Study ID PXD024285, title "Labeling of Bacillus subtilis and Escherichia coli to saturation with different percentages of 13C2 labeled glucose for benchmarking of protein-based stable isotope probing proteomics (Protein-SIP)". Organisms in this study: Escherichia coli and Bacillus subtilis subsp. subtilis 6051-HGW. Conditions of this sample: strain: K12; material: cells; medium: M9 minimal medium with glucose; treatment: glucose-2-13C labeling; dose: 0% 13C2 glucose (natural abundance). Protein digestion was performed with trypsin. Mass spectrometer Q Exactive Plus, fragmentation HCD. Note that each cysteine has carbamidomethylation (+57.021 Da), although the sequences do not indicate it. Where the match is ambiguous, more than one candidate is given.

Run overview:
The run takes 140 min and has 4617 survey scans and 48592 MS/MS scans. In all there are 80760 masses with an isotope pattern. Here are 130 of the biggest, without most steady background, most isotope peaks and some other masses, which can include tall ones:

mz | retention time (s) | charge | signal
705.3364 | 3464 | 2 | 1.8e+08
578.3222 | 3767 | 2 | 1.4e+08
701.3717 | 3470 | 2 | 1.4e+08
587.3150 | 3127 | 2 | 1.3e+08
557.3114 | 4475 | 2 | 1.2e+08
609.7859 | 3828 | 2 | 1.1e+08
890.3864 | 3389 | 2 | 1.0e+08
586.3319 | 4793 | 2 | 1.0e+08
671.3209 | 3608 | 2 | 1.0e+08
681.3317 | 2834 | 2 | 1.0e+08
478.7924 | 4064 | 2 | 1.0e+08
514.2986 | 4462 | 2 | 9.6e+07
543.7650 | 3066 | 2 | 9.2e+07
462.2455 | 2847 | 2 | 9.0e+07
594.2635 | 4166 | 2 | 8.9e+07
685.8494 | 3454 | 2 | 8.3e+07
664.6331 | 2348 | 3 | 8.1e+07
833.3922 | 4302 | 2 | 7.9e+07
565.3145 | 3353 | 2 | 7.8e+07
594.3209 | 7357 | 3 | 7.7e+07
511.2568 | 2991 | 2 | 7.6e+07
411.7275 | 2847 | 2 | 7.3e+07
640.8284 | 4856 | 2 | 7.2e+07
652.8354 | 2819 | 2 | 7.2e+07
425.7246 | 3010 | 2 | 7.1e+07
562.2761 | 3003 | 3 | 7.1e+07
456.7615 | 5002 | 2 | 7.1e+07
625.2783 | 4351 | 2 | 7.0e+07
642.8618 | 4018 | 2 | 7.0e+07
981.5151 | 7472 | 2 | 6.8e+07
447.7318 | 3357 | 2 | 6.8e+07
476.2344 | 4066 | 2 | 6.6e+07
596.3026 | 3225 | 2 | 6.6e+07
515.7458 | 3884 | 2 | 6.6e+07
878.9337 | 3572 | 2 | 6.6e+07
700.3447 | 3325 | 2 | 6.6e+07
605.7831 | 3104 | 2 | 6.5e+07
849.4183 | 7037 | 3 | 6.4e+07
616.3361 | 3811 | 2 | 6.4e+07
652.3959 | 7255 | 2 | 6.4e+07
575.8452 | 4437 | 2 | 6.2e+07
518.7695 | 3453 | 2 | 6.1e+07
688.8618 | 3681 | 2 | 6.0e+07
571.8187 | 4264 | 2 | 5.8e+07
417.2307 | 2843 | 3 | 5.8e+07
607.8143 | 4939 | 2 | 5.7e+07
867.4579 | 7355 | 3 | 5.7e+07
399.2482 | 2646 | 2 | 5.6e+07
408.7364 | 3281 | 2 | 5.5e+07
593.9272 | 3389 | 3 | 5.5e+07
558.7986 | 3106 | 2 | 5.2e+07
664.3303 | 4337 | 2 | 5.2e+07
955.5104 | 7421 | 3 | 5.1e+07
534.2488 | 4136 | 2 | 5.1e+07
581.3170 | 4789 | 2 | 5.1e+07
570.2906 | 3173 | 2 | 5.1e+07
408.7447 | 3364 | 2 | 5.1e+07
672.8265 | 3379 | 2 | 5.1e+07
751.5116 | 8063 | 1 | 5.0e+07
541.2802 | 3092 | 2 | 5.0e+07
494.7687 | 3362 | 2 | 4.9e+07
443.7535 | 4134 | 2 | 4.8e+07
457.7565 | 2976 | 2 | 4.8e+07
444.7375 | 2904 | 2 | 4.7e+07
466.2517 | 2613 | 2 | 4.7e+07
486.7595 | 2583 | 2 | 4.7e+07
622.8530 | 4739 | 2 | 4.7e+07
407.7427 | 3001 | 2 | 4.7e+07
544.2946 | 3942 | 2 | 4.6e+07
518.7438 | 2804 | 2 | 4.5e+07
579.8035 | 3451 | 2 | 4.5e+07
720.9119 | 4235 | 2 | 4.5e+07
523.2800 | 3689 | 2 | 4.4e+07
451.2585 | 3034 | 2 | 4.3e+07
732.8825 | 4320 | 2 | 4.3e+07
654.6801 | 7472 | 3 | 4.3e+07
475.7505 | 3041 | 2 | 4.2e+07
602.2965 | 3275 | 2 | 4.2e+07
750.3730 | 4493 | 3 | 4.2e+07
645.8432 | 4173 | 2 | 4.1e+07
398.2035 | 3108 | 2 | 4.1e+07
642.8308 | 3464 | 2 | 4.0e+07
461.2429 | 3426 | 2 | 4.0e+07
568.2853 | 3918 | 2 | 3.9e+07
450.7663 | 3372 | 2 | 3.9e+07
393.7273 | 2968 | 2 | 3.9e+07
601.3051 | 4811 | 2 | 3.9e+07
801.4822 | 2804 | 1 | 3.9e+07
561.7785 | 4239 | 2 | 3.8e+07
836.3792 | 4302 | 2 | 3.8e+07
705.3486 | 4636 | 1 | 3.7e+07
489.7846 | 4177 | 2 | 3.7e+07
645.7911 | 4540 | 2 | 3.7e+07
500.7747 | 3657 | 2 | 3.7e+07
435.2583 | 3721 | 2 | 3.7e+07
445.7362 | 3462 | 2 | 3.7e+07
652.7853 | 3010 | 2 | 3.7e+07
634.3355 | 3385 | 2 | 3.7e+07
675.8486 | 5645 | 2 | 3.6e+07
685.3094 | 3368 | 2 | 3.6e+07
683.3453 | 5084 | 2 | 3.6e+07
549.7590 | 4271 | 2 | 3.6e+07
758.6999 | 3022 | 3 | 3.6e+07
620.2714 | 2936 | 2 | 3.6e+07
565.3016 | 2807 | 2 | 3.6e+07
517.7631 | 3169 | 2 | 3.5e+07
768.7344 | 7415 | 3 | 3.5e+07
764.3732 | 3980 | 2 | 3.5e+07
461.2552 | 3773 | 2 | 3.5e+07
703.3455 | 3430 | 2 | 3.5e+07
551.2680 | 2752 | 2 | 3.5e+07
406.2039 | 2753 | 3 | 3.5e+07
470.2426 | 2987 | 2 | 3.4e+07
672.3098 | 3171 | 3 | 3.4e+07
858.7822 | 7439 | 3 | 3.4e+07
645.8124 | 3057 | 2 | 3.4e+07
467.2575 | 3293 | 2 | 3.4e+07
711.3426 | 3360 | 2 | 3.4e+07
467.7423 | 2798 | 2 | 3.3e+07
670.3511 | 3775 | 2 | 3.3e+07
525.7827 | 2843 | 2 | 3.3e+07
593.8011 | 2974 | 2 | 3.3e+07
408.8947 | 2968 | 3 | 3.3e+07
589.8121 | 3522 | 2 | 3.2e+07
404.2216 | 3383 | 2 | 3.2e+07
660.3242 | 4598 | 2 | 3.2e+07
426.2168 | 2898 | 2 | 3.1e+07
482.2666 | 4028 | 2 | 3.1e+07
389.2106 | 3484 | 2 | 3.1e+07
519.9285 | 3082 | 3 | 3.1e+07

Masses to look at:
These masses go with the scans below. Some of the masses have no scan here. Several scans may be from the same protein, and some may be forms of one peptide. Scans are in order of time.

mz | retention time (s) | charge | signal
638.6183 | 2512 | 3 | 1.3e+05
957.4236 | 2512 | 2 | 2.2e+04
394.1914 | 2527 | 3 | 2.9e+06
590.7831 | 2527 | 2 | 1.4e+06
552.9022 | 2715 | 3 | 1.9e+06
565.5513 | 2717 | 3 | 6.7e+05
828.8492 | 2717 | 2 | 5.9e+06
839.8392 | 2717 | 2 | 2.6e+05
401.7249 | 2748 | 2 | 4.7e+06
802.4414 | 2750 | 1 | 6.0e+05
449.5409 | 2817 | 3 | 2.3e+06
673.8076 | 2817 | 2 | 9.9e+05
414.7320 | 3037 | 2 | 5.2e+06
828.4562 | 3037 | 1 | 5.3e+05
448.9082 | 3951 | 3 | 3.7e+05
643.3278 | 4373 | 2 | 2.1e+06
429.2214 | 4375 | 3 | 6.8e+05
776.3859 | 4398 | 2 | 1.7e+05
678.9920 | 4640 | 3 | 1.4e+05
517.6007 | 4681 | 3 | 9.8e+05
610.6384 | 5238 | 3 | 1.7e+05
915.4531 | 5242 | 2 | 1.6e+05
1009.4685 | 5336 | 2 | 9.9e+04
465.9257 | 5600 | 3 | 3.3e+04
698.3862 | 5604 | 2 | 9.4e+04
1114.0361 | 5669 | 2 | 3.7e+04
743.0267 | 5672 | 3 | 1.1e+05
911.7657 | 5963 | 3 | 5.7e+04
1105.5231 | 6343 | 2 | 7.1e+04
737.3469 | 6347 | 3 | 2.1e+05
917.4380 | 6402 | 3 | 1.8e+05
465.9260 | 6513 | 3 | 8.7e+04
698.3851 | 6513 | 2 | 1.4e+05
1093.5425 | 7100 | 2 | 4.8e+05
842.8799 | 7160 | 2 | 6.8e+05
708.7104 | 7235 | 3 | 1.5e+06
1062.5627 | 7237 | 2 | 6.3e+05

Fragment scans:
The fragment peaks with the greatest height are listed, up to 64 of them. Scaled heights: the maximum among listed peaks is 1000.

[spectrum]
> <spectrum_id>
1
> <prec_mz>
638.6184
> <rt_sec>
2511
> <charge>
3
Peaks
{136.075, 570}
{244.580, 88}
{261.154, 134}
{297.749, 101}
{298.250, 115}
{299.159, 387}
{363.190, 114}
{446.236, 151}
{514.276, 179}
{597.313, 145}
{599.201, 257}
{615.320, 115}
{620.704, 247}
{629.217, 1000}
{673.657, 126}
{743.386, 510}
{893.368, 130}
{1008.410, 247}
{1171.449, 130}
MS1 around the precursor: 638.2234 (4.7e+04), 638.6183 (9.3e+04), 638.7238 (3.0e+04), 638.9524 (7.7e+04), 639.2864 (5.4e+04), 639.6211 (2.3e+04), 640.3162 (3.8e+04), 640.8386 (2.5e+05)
Ranked matches: {"TRGAAGTQYDDSNMGQNK": "90%"}
Assignments:
Y immonium 136.075
y2 261.154
b7-H2O(2+) 299.159
b8-H2O(2+) 363.190
y4 446.236
b6 514.276
b7-H2O 597.313
b7 615.320
b8 743.386
y8 893.368
y9 1008.410
y10 1171.449

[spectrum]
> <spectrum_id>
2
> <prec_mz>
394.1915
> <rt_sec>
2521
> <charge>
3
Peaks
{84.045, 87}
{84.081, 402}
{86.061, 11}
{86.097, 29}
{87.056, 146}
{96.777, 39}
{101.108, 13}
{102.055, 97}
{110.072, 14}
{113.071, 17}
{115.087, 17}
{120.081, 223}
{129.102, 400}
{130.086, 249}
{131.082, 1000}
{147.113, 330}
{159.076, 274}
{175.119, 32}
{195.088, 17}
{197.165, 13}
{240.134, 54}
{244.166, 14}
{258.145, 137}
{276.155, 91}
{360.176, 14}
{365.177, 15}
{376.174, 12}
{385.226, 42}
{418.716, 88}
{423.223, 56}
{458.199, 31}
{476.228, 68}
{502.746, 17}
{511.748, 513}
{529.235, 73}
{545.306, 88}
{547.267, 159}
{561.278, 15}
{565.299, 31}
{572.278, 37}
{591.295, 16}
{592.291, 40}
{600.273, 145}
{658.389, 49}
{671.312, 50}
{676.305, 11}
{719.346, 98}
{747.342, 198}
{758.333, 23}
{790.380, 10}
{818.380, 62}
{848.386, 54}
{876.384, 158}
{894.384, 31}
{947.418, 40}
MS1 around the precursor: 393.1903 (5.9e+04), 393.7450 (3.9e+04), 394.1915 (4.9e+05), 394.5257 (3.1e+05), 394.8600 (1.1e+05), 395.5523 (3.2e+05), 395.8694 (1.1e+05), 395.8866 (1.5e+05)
Ranked matches: {"SAADRDAAFEK": "99%"}
Assignments:
E-H2O immonium 84.045
K-NH3 immonium 84.081
K immonium 101.108
E immonium 102.055
F immonium 120.081
y1-H2O 129.102
y1-NH3 130.086
a2 131.082
y1 147.113
b2 159.076
y2-H2O 258.145
y2 276.155
y10(3+) 365.177
y7(2+) 418.716
y3 423.223
internal ADRD 458.199
y8(2+) 476.228
y9-H2O(2+) 502.746
y9(2+) 511.748
y10(2+) 547.267
y5 565.299

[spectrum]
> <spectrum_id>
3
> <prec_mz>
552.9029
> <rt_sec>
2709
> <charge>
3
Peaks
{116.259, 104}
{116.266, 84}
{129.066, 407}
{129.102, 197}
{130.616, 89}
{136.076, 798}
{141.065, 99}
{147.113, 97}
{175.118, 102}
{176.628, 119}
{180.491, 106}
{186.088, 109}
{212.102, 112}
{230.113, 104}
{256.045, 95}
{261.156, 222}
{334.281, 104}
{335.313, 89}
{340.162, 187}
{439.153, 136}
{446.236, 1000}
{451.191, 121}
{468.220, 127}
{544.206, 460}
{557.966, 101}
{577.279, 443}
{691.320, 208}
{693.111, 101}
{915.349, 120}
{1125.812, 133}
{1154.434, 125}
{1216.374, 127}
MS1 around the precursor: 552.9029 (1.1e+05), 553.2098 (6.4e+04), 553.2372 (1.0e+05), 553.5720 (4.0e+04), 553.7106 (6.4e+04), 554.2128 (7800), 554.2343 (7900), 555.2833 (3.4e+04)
Ranked matches: {"GAAGTQYDDSNMGQNK": "90%"}
Assignments:
b2 129.066
y1-H2O 129.102
Y immonium 136.076
y1 147.113
internal GQ 186.088
internal TQ-H2O 212.102
internal TQ 230.113
y2 261.156
b5-H2O 340.162
y4 446.236
b6-H2O 468.220
y5 577.279
y6 691.320
y10-NH3 1154.434

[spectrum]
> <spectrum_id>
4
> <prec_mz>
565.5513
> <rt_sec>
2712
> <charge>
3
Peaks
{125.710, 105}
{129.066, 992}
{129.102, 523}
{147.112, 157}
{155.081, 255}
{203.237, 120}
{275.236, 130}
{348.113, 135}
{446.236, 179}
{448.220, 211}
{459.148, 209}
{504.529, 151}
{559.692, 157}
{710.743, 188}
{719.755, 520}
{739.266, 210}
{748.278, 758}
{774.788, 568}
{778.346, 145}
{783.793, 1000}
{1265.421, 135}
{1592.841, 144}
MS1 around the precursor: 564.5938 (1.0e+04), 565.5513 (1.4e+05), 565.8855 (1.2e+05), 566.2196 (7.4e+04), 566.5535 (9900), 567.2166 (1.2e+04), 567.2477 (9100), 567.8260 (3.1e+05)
Ranked matches: {"GAAGTQYDDSNMGQNK and a calcium ion in place of two protons (+37.947 Da), position not fixed by the fragments": "40%"}
Assignments:
b2 129.066
y1-H2O 129.102
y1 147.112
y4 446.236
y12(2+) 719.755
y13-H2O(2+) 739.266
y13(2+) 748.278
y14-H2O(2+) 774.788
y7 778.346
y14(2+) 783.793

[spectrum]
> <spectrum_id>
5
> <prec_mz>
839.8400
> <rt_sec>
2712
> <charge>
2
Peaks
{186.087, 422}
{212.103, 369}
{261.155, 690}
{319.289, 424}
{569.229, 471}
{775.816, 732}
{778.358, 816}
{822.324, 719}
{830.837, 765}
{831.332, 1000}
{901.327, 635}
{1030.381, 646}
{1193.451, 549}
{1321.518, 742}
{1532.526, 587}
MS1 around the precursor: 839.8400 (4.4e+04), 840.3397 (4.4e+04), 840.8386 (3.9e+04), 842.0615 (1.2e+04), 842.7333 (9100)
Ranked matches: {"GAAGTQYDDSNMGQNK with a sodium ion in place of a proton (+21.982 Da) (unlocalised)": "40%"}
Assignments:
internal GQ 186.087
y2 261.155
y14(2+) 775.816
y7 778.358
precursor-H2O(2+) 830.837
precursor-NH3(2+) 831.332
b9 901.327
y9 1030.381
y10 1193.451
y11 1321.518

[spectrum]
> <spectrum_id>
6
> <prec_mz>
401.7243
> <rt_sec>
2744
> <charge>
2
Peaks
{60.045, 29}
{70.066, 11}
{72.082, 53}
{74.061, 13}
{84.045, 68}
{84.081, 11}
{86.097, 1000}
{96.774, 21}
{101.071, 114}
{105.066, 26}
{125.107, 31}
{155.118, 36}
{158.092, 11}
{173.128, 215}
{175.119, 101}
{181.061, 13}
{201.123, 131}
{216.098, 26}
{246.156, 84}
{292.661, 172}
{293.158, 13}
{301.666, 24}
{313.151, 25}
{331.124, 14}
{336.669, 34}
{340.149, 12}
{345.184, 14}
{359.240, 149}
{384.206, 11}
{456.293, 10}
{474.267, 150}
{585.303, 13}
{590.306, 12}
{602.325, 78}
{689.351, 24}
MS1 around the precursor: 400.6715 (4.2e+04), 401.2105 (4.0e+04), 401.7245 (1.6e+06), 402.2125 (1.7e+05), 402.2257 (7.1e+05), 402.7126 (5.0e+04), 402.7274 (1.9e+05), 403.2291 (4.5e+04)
Ranked matches: {"LSQDLAR": "99%"}
Assignments:
S immonium 60.045
Q-NH3 immonium 84.045
L/I immonium 86.097
Q immonium 101.071
y1-NH3 158.092
a2 173.128
y1 175.119
b2 201.123
internal SQ 216.098
y2 246.156
y5-H2O(2+) 292.661
y5(2+) 301.666
internal SQD 331.124
y6-NH3(2+) 336.669
y6(2+) 345.184
y3 359.240
y4 474.267
y5-NH3 585.303
y5 602.325
y6 689.351

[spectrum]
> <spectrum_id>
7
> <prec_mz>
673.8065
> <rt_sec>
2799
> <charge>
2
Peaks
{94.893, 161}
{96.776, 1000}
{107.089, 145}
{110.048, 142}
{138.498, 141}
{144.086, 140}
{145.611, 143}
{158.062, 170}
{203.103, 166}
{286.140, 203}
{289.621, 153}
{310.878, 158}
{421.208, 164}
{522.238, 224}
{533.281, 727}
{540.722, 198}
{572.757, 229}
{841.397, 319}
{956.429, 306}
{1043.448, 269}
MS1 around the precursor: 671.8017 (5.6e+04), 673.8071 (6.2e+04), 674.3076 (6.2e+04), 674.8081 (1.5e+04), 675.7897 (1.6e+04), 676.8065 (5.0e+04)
Ranked matches: {"TTTSN[Deamidated]GHNPFRN": "90%"}
Assignments:
b2 203.103
b3-H2O 286.140
y7(2+) 421.208
y9(2+) 522.238
y4 533.281
y10(2+) 572.757
y7 841.397
y8 956.429
y9 1043.448

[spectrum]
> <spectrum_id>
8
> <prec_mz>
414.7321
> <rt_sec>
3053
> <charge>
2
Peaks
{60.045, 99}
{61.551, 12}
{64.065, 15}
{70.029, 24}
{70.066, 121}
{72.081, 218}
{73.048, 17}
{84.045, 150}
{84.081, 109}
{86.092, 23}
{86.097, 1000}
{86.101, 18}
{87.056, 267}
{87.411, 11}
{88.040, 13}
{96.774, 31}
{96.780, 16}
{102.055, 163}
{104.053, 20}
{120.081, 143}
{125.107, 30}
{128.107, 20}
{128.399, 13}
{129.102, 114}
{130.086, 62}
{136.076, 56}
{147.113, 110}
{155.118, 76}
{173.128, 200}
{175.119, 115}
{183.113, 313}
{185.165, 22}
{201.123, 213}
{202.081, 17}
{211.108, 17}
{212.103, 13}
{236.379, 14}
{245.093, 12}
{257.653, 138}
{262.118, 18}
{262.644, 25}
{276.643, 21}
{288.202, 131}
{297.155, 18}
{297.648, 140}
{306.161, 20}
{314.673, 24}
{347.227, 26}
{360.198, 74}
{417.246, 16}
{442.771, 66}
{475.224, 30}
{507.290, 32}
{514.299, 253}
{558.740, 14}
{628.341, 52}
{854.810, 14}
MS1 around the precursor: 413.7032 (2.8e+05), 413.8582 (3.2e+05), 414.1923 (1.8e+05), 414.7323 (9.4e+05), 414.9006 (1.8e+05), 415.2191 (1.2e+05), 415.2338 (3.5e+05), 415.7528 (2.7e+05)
Ranked matches: {"LSNPELR": "99%"}
Assignments:
S immonium 60.045
P immonium 70.066
E-H2O immonium 84.045
L/I immonium 86.097
N immonium 87.056
E immonium 102.055
a2 173.128
y1 175.119
b2-H2O 183.113
b2 201.123
internal SN 202.081
internal NP 212.103
y4(2+) 257.653
y2 288.202
b3-H2O 297.155
y5-NH3(2+) 306.161
y5(2+) 314.673
y3 417.246
y4 514.299
y5 628.341

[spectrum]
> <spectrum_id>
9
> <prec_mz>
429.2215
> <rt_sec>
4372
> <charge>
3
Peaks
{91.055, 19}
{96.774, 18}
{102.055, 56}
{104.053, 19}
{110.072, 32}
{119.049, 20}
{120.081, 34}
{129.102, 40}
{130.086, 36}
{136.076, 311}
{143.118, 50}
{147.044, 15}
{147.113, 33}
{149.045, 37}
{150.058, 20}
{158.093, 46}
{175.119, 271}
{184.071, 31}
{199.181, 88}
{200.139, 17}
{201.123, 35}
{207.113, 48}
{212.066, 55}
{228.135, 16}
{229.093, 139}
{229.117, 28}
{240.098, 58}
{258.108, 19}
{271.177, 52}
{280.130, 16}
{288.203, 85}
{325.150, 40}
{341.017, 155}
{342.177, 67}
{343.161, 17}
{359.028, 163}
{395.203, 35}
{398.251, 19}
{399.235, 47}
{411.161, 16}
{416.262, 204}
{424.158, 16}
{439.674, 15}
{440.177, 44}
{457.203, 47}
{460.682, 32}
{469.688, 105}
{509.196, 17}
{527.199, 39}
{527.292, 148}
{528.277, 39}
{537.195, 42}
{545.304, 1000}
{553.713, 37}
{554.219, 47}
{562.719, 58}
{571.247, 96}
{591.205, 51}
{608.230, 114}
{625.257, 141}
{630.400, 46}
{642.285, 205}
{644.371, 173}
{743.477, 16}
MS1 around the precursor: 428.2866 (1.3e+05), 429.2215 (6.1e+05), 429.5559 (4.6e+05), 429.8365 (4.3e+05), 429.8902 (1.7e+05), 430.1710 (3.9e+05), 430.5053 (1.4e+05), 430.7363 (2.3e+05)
Ranked matches: {"NNLDNAVEQLR": "99%"}
Assignments:
E immonium 102.055
y1-NH3 158.093
y1 175.119
internal NL-CO 200.139
internal LD-CO 201.123
b2-NH3 212.066
internal NL 228.135
b2 229.093
internal LD 229.117
internal EQ-H2O 240.098
internal EQ 258.108
y2-NH3 271.177
y2 288.203
b3-NH3 325.150
b3 342.177
internal NLD 343.161
y3-H2O 398.251
y3-NH3 399.235
y3 416.262
b4-NH3 440.177
b4 457.203
y4-H2O 527.292
y4-NH3 528.277
y4 545.304
b5-NH3 554.219
b5 571.247
b6-NH3 625.257
b6 642.285
y5 644.371

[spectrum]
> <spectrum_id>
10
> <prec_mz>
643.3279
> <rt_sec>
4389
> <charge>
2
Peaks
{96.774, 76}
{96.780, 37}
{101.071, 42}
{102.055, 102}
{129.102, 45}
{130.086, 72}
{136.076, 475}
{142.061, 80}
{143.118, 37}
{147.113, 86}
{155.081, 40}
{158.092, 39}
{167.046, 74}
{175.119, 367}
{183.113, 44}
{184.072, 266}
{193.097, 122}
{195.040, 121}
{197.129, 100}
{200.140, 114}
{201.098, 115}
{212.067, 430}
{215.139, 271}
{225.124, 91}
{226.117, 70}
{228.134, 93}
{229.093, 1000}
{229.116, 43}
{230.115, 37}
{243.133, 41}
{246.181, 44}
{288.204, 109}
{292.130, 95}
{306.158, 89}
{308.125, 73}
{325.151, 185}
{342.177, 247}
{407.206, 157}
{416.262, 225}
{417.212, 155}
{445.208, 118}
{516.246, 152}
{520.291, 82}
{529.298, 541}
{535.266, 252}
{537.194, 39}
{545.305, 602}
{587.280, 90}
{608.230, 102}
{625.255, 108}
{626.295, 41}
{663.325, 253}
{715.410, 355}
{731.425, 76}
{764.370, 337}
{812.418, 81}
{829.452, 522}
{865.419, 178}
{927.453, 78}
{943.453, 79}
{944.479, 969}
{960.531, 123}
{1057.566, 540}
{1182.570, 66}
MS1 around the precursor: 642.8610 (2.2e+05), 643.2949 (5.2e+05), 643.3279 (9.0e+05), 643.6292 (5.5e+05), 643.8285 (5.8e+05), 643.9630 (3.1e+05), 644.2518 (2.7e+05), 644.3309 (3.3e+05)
The same neutral mass as scan 9, in a different charge state and at about the same time. Shared peaks include scan 9's b2, b3, y1, y2, y3 and y4.
Ranked matches: {"NNLDNAVEQLR": "99%"}
Assignments:
Q immonium 101.071
E immonium 102.055
y1-NH3 158.092
y1 175.119
internal NL-CO 200.140
a2 201.098
b2-NH3 212.067
internal NL 228.134
b2 229.093
y2 288.204
b3-NH3 325.151
b3 342.177
y3 416.262
y4 545.305
b6-NH3 625.255
y6 715.410
y7 829.452
y8-NH3 927.453
y8 944.479
y9 1057.566
Apparently also in the isolation window: ELGYAAVDDETTQQTMR/3 at m/z 643.29, with b2 243.133, y2 306.158, y3 407.206, y4 535.266, y5 663.325, y6 764.370, y7 865.419

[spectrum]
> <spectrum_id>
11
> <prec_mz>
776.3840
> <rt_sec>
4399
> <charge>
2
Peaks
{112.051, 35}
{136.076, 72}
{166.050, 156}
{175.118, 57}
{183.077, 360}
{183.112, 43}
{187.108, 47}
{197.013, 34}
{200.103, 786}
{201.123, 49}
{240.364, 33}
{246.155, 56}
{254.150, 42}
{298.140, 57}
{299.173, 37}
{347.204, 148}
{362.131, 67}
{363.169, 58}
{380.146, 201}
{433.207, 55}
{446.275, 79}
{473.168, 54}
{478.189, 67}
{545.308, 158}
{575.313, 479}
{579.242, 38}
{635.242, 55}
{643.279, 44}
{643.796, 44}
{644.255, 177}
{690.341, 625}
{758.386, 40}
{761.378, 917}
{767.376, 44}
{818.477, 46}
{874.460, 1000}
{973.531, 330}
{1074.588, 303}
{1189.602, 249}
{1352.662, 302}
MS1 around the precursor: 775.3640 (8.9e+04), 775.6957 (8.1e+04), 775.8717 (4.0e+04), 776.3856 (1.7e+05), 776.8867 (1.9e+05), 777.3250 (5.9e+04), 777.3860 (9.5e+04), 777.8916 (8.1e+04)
Ranked matches: {"AQYDTVLAN[Deamidated]EVTAR": "99%"}
Assignments:
Y immonium 136.076
y1 175.118
b2-NH3 183.077
internal TV-H2O 183.112
b2 200.103
internal TV 201.123
y2 246.155
y3 347.204
b3 363.169
internal YDT 380.146
y4 446.275
b4 478.189
y5 575.313
b5 579.242
y6 690.341
y7 761.378
precursor-H2O(2+) 767.376
y8 874.460
y9 973.531
y10 1074.588
y11 1189.602
y12 1352.662

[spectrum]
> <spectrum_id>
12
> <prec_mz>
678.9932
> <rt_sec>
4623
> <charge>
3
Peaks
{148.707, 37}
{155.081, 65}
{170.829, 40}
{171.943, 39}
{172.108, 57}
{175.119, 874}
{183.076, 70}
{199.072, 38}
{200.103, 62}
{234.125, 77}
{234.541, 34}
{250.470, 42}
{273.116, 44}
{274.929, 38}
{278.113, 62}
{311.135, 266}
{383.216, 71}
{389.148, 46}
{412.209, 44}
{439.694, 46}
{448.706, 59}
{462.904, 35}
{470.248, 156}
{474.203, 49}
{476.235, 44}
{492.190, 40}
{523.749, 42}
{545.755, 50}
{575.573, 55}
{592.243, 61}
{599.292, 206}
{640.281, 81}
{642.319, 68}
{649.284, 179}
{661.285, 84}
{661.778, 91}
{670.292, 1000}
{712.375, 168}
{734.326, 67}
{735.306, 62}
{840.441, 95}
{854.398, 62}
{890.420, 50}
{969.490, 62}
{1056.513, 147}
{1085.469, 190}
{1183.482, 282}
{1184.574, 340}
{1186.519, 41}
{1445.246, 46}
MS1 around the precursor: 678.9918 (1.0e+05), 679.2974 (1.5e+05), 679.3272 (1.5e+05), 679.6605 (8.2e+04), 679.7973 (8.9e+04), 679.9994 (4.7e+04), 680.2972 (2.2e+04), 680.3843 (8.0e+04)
Ranked matches: {"QAQYNFVGASEQLESAHR": "99%"}
Assignments:
a2 172.108
y1 175.119
b2-NH3 183.076
b2 200.103
internal YN 278.113
b3-NH3 311.135
y3 383.216
y7-NH3(2+) 412.209
y4 470.248
b4-NH3 474.203
y8-H2O(2+) 476.235
y5 599.292
y12(2+) 642.319
y6 712.375
b6-H2O 734.326
b6-NH3 735.306
y7 840.441
y15(2+) 854.398
b8-H2O 890.420
y8 969.490
y9 1056.513
y11 1184.574

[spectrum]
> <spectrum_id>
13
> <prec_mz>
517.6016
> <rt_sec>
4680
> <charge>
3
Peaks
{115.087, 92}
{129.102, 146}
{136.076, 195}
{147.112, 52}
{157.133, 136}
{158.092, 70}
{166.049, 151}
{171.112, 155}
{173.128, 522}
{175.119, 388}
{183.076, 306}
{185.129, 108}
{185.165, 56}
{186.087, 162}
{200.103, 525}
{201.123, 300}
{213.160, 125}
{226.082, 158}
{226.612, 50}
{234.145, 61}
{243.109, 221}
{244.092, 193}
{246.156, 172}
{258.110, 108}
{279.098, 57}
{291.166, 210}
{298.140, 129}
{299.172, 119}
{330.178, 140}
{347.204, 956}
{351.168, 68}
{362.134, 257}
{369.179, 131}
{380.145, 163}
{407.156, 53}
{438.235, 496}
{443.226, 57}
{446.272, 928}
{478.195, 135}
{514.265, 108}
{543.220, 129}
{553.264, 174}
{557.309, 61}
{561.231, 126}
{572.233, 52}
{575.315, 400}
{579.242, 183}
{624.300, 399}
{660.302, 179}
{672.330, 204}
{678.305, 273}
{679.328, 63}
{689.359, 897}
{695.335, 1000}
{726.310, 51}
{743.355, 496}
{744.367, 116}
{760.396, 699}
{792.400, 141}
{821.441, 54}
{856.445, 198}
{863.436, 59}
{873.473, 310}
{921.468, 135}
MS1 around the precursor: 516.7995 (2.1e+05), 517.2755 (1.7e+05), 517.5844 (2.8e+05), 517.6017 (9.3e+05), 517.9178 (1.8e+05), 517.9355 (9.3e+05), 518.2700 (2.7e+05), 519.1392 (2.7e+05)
Relative to scan 11, this peptide measures about 0.97 Da lighter. Shared peaks include that scan's b2, b4, b5, y1, y2, y3, y4 and y5. Moved by the same mass: scan 11's y6 to 689.359, y7 to 760.396, y8 to 873.473.
Ranked matches: {"AQYDTVLANEVTAR": "90%"}
Assignments:
Y immonium 136.076
internal LA-CO 157.133
y1-NH3 158.092
y1 175.119
b2-NH3 183.076
internal LA 185.129
internal VL-CO 185.165
internal AN 186.087
b2 200.103
internal VL 213.160
internal NE-H2O 226.082
internal NE 244.092
y2 246.156
internal YD 279.098
internal LAN 299.172
y3-NH3 330.178
y3 347.204
internal YDT-H2O 362.134
internal YDT 380.145
internal QYD 407.156
y4 446.272
b4 478.195
y5-H2O 557.309
b5-H2O 561.231
y5 575.315
b5 579.242
b6-H2O 660.302
y6-NH3 672.330
b6 678.305
y6 689.359
y7 760.396
y8-NH3 856.445
y8 873.473
Apparently also in the isolation window: SLNQANDIAADFGSK/3 at m/z 517.59, with y1 147.112, b2 201.123, y2 234.145, y3 291.166, y4 438.235, b4 443.226, b5 514.265, y5 553.264, y6 624.300, y7 695.335

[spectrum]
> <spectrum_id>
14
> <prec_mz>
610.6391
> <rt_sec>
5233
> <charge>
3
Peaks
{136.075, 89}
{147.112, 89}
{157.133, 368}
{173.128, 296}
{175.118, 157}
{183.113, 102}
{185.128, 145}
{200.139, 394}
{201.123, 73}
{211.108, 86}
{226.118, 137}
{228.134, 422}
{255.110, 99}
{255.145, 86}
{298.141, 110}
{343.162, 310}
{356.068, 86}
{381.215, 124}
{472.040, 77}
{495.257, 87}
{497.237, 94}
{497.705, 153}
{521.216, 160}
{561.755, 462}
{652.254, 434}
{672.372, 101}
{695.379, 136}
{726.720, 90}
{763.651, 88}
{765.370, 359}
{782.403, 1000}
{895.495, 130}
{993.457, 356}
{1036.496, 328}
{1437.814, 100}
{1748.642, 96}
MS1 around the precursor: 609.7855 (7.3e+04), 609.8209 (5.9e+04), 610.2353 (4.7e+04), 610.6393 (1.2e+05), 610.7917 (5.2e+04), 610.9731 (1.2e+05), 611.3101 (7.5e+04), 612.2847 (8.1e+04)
Ranked matches: {"SSFNNINASISSINAYK": "90%"}
Assignments:
Y immonium 136.075
y1 147.112
y3 381.215
y4 495.257
y6 695.379
y7-NH3 765.370
y7 782.403
y8 895.495

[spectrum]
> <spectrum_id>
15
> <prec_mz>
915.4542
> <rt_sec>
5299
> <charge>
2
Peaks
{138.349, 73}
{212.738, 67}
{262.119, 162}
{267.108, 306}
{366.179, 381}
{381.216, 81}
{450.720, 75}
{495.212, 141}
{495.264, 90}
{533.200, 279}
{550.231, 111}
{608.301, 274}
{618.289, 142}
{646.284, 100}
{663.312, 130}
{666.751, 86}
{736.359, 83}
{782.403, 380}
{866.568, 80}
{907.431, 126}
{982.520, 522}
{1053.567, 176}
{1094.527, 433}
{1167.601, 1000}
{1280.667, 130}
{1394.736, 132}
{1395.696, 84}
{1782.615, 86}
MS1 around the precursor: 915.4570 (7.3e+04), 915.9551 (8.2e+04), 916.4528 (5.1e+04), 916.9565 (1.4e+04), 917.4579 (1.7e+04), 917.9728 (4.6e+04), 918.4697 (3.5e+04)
Same neutral mass as scan 14, in a different charge state. The peaks in common include that scan's y3, y4 and y7.
Ranked matches: {"SSFNNINASISSINAYK": "99%"}
Assignments:
internal FN 262.119
y3 381.216
y4 495.264
b5-NH3 533.200
b5 550.231
b6-NH3 646.284
b6 663.312
y7 782.403
y9 982.520
y10 1053.567
y11 1167.601
y12 1280.667
y13 1394.736

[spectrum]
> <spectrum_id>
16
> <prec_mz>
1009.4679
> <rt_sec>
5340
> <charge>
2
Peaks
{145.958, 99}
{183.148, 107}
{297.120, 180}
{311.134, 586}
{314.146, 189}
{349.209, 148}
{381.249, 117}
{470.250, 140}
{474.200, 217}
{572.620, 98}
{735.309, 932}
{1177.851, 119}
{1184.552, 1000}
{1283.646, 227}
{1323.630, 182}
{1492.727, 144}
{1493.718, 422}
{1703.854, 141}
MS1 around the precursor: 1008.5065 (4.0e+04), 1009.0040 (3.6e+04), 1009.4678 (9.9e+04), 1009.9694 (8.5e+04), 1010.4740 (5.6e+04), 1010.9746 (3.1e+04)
Ranked matches: {"[Gln->pyro-Glu]-QAQYNFVGASEQLESAHR": "90%"}
Assignments:
b3 311.134
y4 470.250
b4 474.200
b6 735.309
y11 1184.552
y12 1283.646

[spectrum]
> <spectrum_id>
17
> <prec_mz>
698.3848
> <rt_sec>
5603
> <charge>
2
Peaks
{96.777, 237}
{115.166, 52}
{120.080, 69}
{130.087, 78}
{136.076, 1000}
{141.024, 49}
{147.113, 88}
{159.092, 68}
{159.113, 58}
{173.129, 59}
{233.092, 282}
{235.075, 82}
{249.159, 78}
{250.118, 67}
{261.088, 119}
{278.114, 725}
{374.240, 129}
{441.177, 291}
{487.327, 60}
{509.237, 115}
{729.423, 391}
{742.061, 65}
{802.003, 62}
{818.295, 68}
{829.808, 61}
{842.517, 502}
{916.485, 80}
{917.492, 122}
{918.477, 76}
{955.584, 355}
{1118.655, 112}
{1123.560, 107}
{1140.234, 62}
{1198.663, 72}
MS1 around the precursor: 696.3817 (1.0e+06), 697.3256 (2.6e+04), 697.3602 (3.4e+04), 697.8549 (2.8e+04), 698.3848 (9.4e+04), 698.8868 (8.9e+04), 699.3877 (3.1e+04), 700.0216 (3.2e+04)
Ranked matches: {"YNYLINQLNIK": "99%"}
Assignments:
y1-NH3 130.087
Y immonium 136.076
y1 147.113
a2 250.118
b2-NH3 261.088
b2 278.114
y3 374.240
b3 441.177
y4 487.327
y6 729.423
y7 842.517
y8 955.584
y9 1118.655

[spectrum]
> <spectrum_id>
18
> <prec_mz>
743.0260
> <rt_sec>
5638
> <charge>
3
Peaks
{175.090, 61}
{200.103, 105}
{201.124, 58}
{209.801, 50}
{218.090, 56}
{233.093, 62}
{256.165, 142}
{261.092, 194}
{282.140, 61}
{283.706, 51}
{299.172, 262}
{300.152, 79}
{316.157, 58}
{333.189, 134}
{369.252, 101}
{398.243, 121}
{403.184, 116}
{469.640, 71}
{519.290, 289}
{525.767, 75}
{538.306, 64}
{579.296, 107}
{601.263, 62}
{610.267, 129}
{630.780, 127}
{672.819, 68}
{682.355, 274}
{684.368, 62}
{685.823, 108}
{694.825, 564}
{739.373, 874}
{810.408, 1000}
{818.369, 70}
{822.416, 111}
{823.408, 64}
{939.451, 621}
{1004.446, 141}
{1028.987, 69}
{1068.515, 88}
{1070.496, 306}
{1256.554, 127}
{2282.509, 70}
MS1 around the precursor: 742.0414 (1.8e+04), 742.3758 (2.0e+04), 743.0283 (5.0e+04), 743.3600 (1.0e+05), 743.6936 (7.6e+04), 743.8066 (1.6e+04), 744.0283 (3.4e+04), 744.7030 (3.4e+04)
Ranked matches: {"QAVVSAQSSLDAMEAGYSVGTR": "99%"}
Assignments:
b2 200.103
internal SL 201.124
internal ME 261.092
b3 299.172
y3 333.189
b4 398.243
internal SSLD 403.184
y5 519.290
b6-H2O 538.306
y6 682.355
b7 684.368
y7 739.373
y8 810.408
y9 939.451
y10 1070.496
y12 1256.554

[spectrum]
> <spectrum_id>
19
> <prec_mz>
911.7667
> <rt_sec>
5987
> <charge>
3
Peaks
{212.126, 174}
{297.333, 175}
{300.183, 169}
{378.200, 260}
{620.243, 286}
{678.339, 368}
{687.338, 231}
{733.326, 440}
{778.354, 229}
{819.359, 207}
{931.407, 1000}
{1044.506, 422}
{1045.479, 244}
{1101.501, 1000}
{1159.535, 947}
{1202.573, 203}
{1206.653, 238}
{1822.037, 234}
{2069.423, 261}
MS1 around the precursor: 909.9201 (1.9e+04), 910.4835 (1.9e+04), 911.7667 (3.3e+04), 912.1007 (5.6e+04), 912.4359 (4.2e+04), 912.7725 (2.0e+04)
Ranked matches: {"[Gln->pyro-Glu]-QAQDGHLPTLDLTASTGISDTSYSGSK": "90%"}
Assignments:
y4 378.200
b6 620.243
b13-H2O(2+) 678.339
b13(2+) 687.338
b7 733.326
y9 931.407
b10 1044.506
y11 1101.501
b11 1159.535
y12 1202.573

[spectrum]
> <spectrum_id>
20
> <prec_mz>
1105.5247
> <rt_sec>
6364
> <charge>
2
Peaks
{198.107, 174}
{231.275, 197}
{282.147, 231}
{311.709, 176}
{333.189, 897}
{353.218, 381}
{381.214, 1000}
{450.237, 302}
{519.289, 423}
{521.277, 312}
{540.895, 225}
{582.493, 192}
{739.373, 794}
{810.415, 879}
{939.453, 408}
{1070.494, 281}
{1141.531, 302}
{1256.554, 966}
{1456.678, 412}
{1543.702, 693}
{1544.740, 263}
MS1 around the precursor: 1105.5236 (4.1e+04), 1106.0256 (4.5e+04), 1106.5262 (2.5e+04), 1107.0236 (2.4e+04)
Compared with scan 18, this peptide measures about 17.02 Da lighter. The peaks in common include scan 18's y3, y5, y7, y8, y9, y10 and y12. Shifted by that mass: scan 18's b3 to 282.147, b4 to 381.214.
Ranked matches: {"[Gln->pyro-Glu]-QAVVSAQSSLDAMEAGYSVGTR": "99%"}
Assignments:
b3 282.147
y3 333.189
a4 353.218
b4 381.214
b5-H2O 450.237
y5 519.289
b6-H2O 521.277
y7 739.373
y8 810.415
y9 939.453
y10 1070.494
y11 1141.531
y12 1256.554
y14 1456.678
y15 1543.702

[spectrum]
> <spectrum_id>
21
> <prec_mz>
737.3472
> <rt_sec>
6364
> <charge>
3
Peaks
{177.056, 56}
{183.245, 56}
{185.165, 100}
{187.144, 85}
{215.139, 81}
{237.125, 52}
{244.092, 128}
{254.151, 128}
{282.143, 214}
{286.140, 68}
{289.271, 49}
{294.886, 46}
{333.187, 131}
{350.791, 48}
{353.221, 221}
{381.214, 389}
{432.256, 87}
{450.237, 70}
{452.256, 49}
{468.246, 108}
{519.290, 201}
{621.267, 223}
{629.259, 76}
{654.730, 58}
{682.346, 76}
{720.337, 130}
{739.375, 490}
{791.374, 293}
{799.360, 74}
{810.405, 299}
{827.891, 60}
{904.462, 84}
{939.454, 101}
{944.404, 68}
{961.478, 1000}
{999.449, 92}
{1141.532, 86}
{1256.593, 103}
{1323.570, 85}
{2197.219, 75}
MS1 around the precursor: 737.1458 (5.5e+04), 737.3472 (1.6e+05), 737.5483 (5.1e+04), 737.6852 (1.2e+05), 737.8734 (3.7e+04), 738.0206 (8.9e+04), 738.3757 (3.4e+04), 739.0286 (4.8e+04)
The same neutral mass as scan 20, at another charge and at about the same time. The peaks in common include scan 20's b3, b4, y3, y5, y7, y8, y9 and y11.
Ranked matches: {"[Gln->pyro-Glu]-QAVVSAQSSLDAMEAGYSVGTR": "90%"}
Assignments:
a3 254.151
b3 282.143
y3 333.187
a4 353.221
b4 381.214
y4 432.256
b5-H2O 450.237
b5 468.246
y5 519.290
y6 682.346
y14-NH3(2+) 720.337
y7 739.375
y8 810.405
y9 939.454
y11 1141.532

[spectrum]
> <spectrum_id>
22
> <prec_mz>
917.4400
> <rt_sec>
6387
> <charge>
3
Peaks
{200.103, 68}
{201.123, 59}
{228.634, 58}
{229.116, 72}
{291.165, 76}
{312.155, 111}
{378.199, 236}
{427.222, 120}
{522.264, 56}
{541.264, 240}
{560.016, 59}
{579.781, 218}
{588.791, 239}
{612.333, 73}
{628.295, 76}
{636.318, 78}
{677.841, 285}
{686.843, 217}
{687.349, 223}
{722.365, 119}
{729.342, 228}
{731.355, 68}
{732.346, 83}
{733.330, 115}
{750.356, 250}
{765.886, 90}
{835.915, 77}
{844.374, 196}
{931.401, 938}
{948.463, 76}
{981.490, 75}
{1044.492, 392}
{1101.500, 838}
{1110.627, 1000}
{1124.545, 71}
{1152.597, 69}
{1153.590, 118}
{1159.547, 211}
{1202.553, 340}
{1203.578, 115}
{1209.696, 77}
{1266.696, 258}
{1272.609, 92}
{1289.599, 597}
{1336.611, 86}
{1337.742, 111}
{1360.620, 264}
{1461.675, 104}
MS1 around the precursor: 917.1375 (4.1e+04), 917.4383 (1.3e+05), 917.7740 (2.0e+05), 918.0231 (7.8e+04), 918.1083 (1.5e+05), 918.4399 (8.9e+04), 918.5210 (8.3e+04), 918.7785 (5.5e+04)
Relative to scan 19, the neutral mass is about 17.02 Da heavier. The peaks in common include that scan's y4, y9, y11 and y12. Shifted by that mass: that scan's b7 to 750.356.
Ranked matches: {"QAQDGHLPTLDLTASTGISDTSYSGSK": "99%"}
Assignments:
b2 200.103
internal IS 201.123
internal LD 229.116
y3 291.165
y4 378.199
internal PTLD 427.222
b10-H2O(2+) 522.264
y5 541.264
b11-H2O(2+) 579.781
b11(2+) 588.791
y6 628.295
b12-H2O(2+) 636.318
b13-H2O(2+) 686.843
b13-NH3(2+) 687.349
b14-H2O(2+) 722.365
y7 729.342
b7-H2O 732.346
b7-NH3 733.330
b7 750.356
b15-H2O(2+) 765.886
y8 844.374
y9 931.401
b9 948.463
y10 1044.492
y11 1101.500
b11-NH3 1159.547
y12 1202.553
y24-NH3(2+) 1203.578
b12-NH3 1272.609
y13 1289.599
y14 1360.620
y15 1461.675

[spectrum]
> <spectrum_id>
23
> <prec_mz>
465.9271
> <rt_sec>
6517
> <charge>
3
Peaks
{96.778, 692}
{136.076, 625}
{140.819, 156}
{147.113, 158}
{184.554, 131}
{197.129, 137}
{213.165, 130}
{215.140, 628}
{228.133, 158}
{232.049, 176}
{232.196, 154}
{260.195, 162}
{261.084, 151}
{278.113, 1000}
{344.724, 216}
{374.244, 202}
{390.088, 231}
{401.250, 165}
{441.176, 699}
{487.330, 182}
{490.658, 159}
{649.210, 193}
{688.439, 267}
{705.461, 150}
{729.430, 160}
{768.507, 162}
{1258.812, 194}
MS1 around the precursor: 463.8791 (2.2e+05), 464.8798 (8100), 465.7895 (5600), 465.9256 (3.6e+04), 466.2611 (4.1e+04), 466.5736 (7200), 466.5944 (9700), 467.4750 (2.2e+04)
Same neutral mass as scan 17, at another charge, but 15 min later. Shared peaks include that scan's b2, b3, y1, y3, y4 and y6.
Ranked matches: {"YNYLINQLNIK": "99%"}
Assignments:
Y immonium 136.076
y1 147.113
internal IN 228.133
y2 260.195
b2-NH3 261.084
b2 278.113
y3 374.244
b3 441.176
y4 487.330
y6 729.430

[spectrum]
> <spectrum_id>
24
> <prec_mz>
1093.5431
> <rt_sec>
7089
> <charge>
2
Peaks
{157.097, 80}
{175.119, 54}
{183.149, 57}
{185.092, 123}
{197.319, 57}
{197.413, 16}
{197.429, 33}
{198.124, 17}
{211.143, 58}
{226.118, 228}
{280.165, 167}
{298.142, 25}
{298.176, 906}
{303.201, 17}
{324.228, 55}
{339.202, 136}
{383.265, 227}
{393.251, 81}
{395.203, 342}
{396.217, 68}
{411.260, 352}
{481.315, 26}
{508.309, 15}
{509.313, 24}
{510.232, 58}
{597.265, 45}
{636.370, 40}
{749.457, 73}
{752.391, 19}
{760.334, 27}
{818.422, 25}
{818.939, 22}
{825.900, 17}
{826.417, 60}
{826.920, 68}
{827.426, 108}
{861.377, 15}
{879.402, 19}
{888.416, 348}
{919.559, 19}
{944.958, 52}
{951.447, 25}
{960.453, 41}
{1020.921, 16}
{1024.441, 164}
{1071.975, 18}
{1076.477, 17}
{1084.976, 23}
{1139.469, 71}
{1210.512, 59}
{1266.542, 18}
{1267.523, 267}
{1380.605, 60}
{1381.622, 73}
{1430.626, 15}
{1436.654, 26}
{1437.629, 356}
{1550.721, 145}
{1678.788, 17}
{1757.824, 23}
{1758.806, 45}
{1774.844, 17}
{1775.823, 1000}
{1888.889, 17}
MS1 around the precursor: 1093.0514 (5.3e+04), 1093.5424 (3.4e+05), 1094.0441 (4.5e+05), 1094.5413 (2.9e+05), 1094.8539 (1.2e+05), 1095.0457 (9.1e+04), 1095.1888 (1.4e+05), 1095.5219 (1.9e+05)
Ranked matches: {"SPLLPQLGLGADYTYSN[Deamidated]GYR": "99%"}
Assignments:
a2 157.097
y1 175.119
internal PL-CO 183.149
b2 185.092
internal PQ-CO 198.124
internal PL 211.143
internal PQ 226.118
b3-H2O 280.165
b3 298.176
internal PLL 324.228
internal LPQ 339.202
a4 383.265
b4-H2O 393.251
y3 395.203
b4 411.260
b5 508.309
y4 510.232
y5 597.265
b6 636.370
b7 749.457
y6 760.334
y7 861.377
y16-H2O(2+) 879.402
y16(2+) 888.416
b9 919.559
y17(2+) 944.958
y8 1024.441
y9 1139.469
y10 1210.512
y11 1267.523
y12 1380.605
y13 1437.629
y14 1550.721
y15 1678.788
y16-H2O 1757.824
y16-NH3 1758.806
b17-NH3 1774.844
y16 1775.823
y17 1888.889

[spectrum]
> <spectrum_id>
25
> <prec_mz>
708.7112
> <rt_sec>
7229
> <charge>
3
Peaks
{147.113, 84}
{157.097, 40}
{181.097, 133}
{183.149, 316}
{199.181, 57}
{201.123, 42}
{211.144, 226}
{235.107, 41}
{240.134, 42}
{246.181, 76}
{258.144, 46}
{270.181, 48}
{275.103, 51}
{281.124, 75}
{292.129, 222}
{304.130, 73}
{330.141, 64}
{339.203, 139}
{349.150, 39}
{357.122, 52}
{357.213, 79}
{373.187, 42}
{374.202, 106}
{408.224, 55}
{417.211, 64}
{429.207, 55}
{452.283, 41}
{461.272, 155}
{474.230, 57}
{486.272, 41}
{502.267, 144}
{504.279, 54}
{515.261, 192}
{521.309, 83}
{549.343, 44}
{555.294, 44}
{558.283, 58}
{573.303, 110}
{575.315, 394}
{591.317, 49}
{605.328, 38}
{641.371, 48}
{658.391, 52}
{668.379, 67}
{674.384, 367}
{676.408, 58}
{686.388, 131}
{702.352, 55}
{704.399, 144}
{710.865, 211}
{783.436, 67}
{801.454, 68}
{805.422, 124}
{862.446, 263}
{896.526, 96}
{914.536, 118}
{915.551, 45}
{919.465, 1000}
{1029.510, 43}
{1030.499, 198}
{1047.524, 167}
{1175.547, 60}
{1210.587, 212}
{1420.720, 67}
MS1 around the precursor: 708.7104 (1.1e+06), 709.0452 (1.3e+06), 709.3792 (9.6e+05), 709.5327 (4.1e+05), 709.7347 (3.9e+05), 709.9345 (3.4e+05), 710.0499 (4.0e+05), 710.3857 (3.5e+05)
Ranked matches: {"VGLSFSLPIYQGGMVNSQVK": "99%"}
Assignments:
y1 147.113
b2 157.097
internal LP-CO 183.149
internal LS 201.123
internal LP 211.144
internal SF 235.107
internal GLS-H2O 240.134
y2 246.181
internal GLS 258.144
b3 270.181
internal YQ 292.129
internal NSQ 330.141
b4-H2O 339.203
internal YQG 349.150
b4 357.213
internal VNSQ 429.207
y4 461.272
b5-H2O 486.272
internal PIYQ 502.267
b5 504.279
y10-H2O(2+) 515.261
y5-NH3 558.283
b6-H2O 573.303
y5 575.315
b6 591.317
y6 674.384
a7 676.408
b7-H2O 686.388
y13-NH3(2+) 702.352
b7 704.399
y13(2+) 710.865
b8-H2O 783.436
b8 801.454
y7 805.422
y8 862.446
b9-H2O 896.526
b9 914.536
y9 919.465
y10-H2O 1029.510
y10-NH3 1030.499
y10 1047.524
y11 1210.587
y13 1420.720

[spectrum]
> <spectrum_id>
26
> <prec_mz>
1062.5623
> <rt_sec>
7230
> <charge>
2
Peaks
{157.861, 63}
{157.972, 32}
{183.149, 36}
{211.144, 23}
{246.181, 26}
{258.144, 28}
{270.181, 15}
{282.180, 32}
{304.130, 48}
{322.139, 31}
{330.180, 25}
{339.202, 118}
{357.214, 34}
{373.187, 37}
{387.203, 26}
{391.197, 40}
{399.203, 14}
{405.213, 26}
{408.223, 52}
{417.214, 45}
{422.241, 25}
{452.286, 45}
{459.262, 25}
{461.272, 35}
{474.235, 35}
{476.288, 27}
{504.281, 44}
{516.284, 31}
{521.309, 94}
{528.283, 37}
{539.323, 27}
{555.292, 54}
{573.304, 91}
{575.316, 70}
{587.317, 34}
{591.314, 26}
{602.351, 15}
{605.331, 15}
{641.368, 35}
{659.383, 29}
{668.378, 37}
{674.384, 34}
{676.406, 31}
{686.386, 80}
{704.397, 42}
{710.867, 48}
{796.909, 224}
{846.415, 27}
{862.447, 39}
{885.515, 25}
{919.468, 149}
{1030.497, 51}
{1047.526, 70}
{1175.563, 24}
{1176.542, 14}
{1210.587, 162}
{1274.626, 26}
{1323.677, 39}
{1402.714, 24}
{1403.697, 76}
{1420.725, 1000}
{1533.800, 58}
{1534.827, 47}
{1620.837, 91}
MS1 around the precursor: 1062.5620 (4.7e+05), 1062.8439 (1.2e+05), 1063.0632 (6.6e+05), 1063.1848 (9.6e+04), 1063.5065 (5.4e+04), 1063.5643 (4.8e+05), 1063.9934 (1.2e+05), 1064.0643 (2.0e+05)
The same neutral mass as scan 25, in a different charge state and at about the same time. Shared peaks include that scan's y5, y6, y8, y9, y10, y11, y13 and y13(2+).
Ranked matches: {"VGLSFSLPIYQGGMVNSQVK": "99%"}
Assignments:
internal LP-CO 183.149
internal LP 211.144
y2 246.181
internal GLS 258.144
b3 270.181
internal SFS-H2O 304.130
internal SFS 322.139
b4-H2O 339.202
b4 357.214
internal IYQ 405.213
y4 461.272
a5 476.288
b5 504.281
b6-H2O 573.304
y5 575.316
b6 591.314
y6 674.384
a7 676.406
b7-H2O 686.386
b7 704.397
y13(2+) 710.867
y8 862.447
y9 919.468
y10-NH3 1030.497
y10 1047.526
y11 1210.587
y12 1323.677
y13-H2O 1402.714
y13-NH3 1403.697
y13 1420.725
y14 1533.800
y15 1620.837

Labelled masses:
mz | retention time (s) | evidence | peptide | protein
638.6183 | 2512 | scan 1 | TRGAAGTQYDDSNMGQNK | tolC
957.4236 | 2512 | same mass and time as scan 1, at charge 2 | TRGAAGTQYDDSNMGQNK | tolC
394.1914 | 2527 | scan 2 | SAADRDAAFEK | tolC
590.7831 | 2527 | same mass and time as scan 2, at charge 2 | SAADRDAAFEK | tolC
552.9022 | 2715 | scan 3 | GAAGTQYDDSNMGQNK | tolC
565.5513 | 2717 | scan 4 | GAAGTQYDDSNMGQNK plus a calcium ion in place of two protons (+37.947 Da), site not determined (only a guess) | tolC, if the peptide is right
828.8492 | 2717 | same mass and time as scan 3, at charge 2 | GAAGTQYDDSNMGQNK | tolC
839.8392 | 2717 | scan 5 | GAAGTQYDDSNMGQNK with a sodium ion in place of a proton (+21.982 Da); the site is not settled (only a guess) | tolC, if the peptide is right
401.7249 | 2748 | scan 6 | LSQDLAR | tolC
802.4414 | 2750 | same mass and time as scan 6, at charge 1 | LSQDLAR | tolC
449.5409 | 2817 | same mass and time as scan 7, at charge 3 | TTTSN[Deamidated]GHNPFRN | tolC
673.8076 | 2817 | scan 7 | TTTSN[Deamidated]GHNPFRN | tolC
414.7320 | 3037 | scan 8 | LSNPELR | tolC
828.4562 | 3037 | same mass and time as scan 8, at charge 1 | LSNPELR | tolC
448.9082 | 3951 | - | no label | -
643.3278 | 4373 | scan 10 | NNLDNAVEQLR | tolC
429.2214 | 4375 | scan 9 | NNLDNAVEQLR | tolC
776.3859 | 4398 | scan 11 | AQYDTVLAN[Deamidated]EVTAR | tolC
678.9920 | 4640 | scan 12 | QAQYNFVGASEQLESAHR | tolC
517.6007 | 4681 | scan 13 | AQYDTVLANEVTAR | tolC
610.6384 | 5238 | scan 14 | SSFNNINASISSINAYK | tolC
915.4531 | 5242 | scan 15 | SSFNNINASISSINAYK | tolC
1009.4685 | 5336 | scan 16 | [Gln->pyro-Glu]-QAQYNFVGASEQLESAHR | tolC
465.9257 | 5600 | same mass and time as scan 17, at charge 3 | YNYLINQLNIK | tolC
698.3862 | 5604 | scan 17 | YNYLINQLNIK | tolC
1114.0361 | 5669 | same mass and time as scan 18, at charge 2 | QAVVSAQSSLDAMEAGYSVGTR | tolC
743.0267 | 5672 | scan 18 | QAVVSAQSSLDAMEAGYSVGTR | tolC
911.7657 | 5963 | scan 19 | [Gln->pyro-Glu]-QAQDGHLPTLDLTASTGISDTSYSGSK | tolC
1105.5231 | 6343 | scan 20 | [Gln->pyro-Glu]-QAVVSAQSSLDAMEAGYSVGTR | tolC
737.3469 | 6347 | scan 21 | [Gln->pyro-Glu]-QAVVSAQSSLDAMEAGYSVGTR | tolC
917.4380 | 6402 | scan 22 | QAQDGHLPTLDLTASTGISDTSYSGSK | tolC
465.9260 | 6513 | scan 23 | YNYLINQLNIK | tolC
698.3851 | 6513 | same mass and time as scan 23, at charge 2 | YNYLINQLNIK | tolC
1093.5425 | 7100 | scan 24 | SPLLPQLGLGADYTYSN[Deamidated]GYR | tolC
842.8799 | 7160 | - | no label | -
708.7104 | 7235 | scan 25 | VGLSFSLPIYQGGMVNSQVK | tolC
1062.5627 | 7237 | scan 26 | VGLSFSLPIYQGGMVNSQVK | tolC

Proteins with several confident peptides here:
- Scans 1, 2, 3, 6, 7, 8, 9, 10, 11, 12, 13, 14, 15, 16, 17, 18, 19, 20, 21, 22, 23, 24, 25 and 26: 15 peptides of Outer membrane protein TolC (tolC, P02930). These scans cover residues 34-40, 42-52, 58-77, 181-205, 250-256, 261-343, 351-389, 413-423 and 482-493 of its 493 residues. Scans 4 and 5 may belong here too.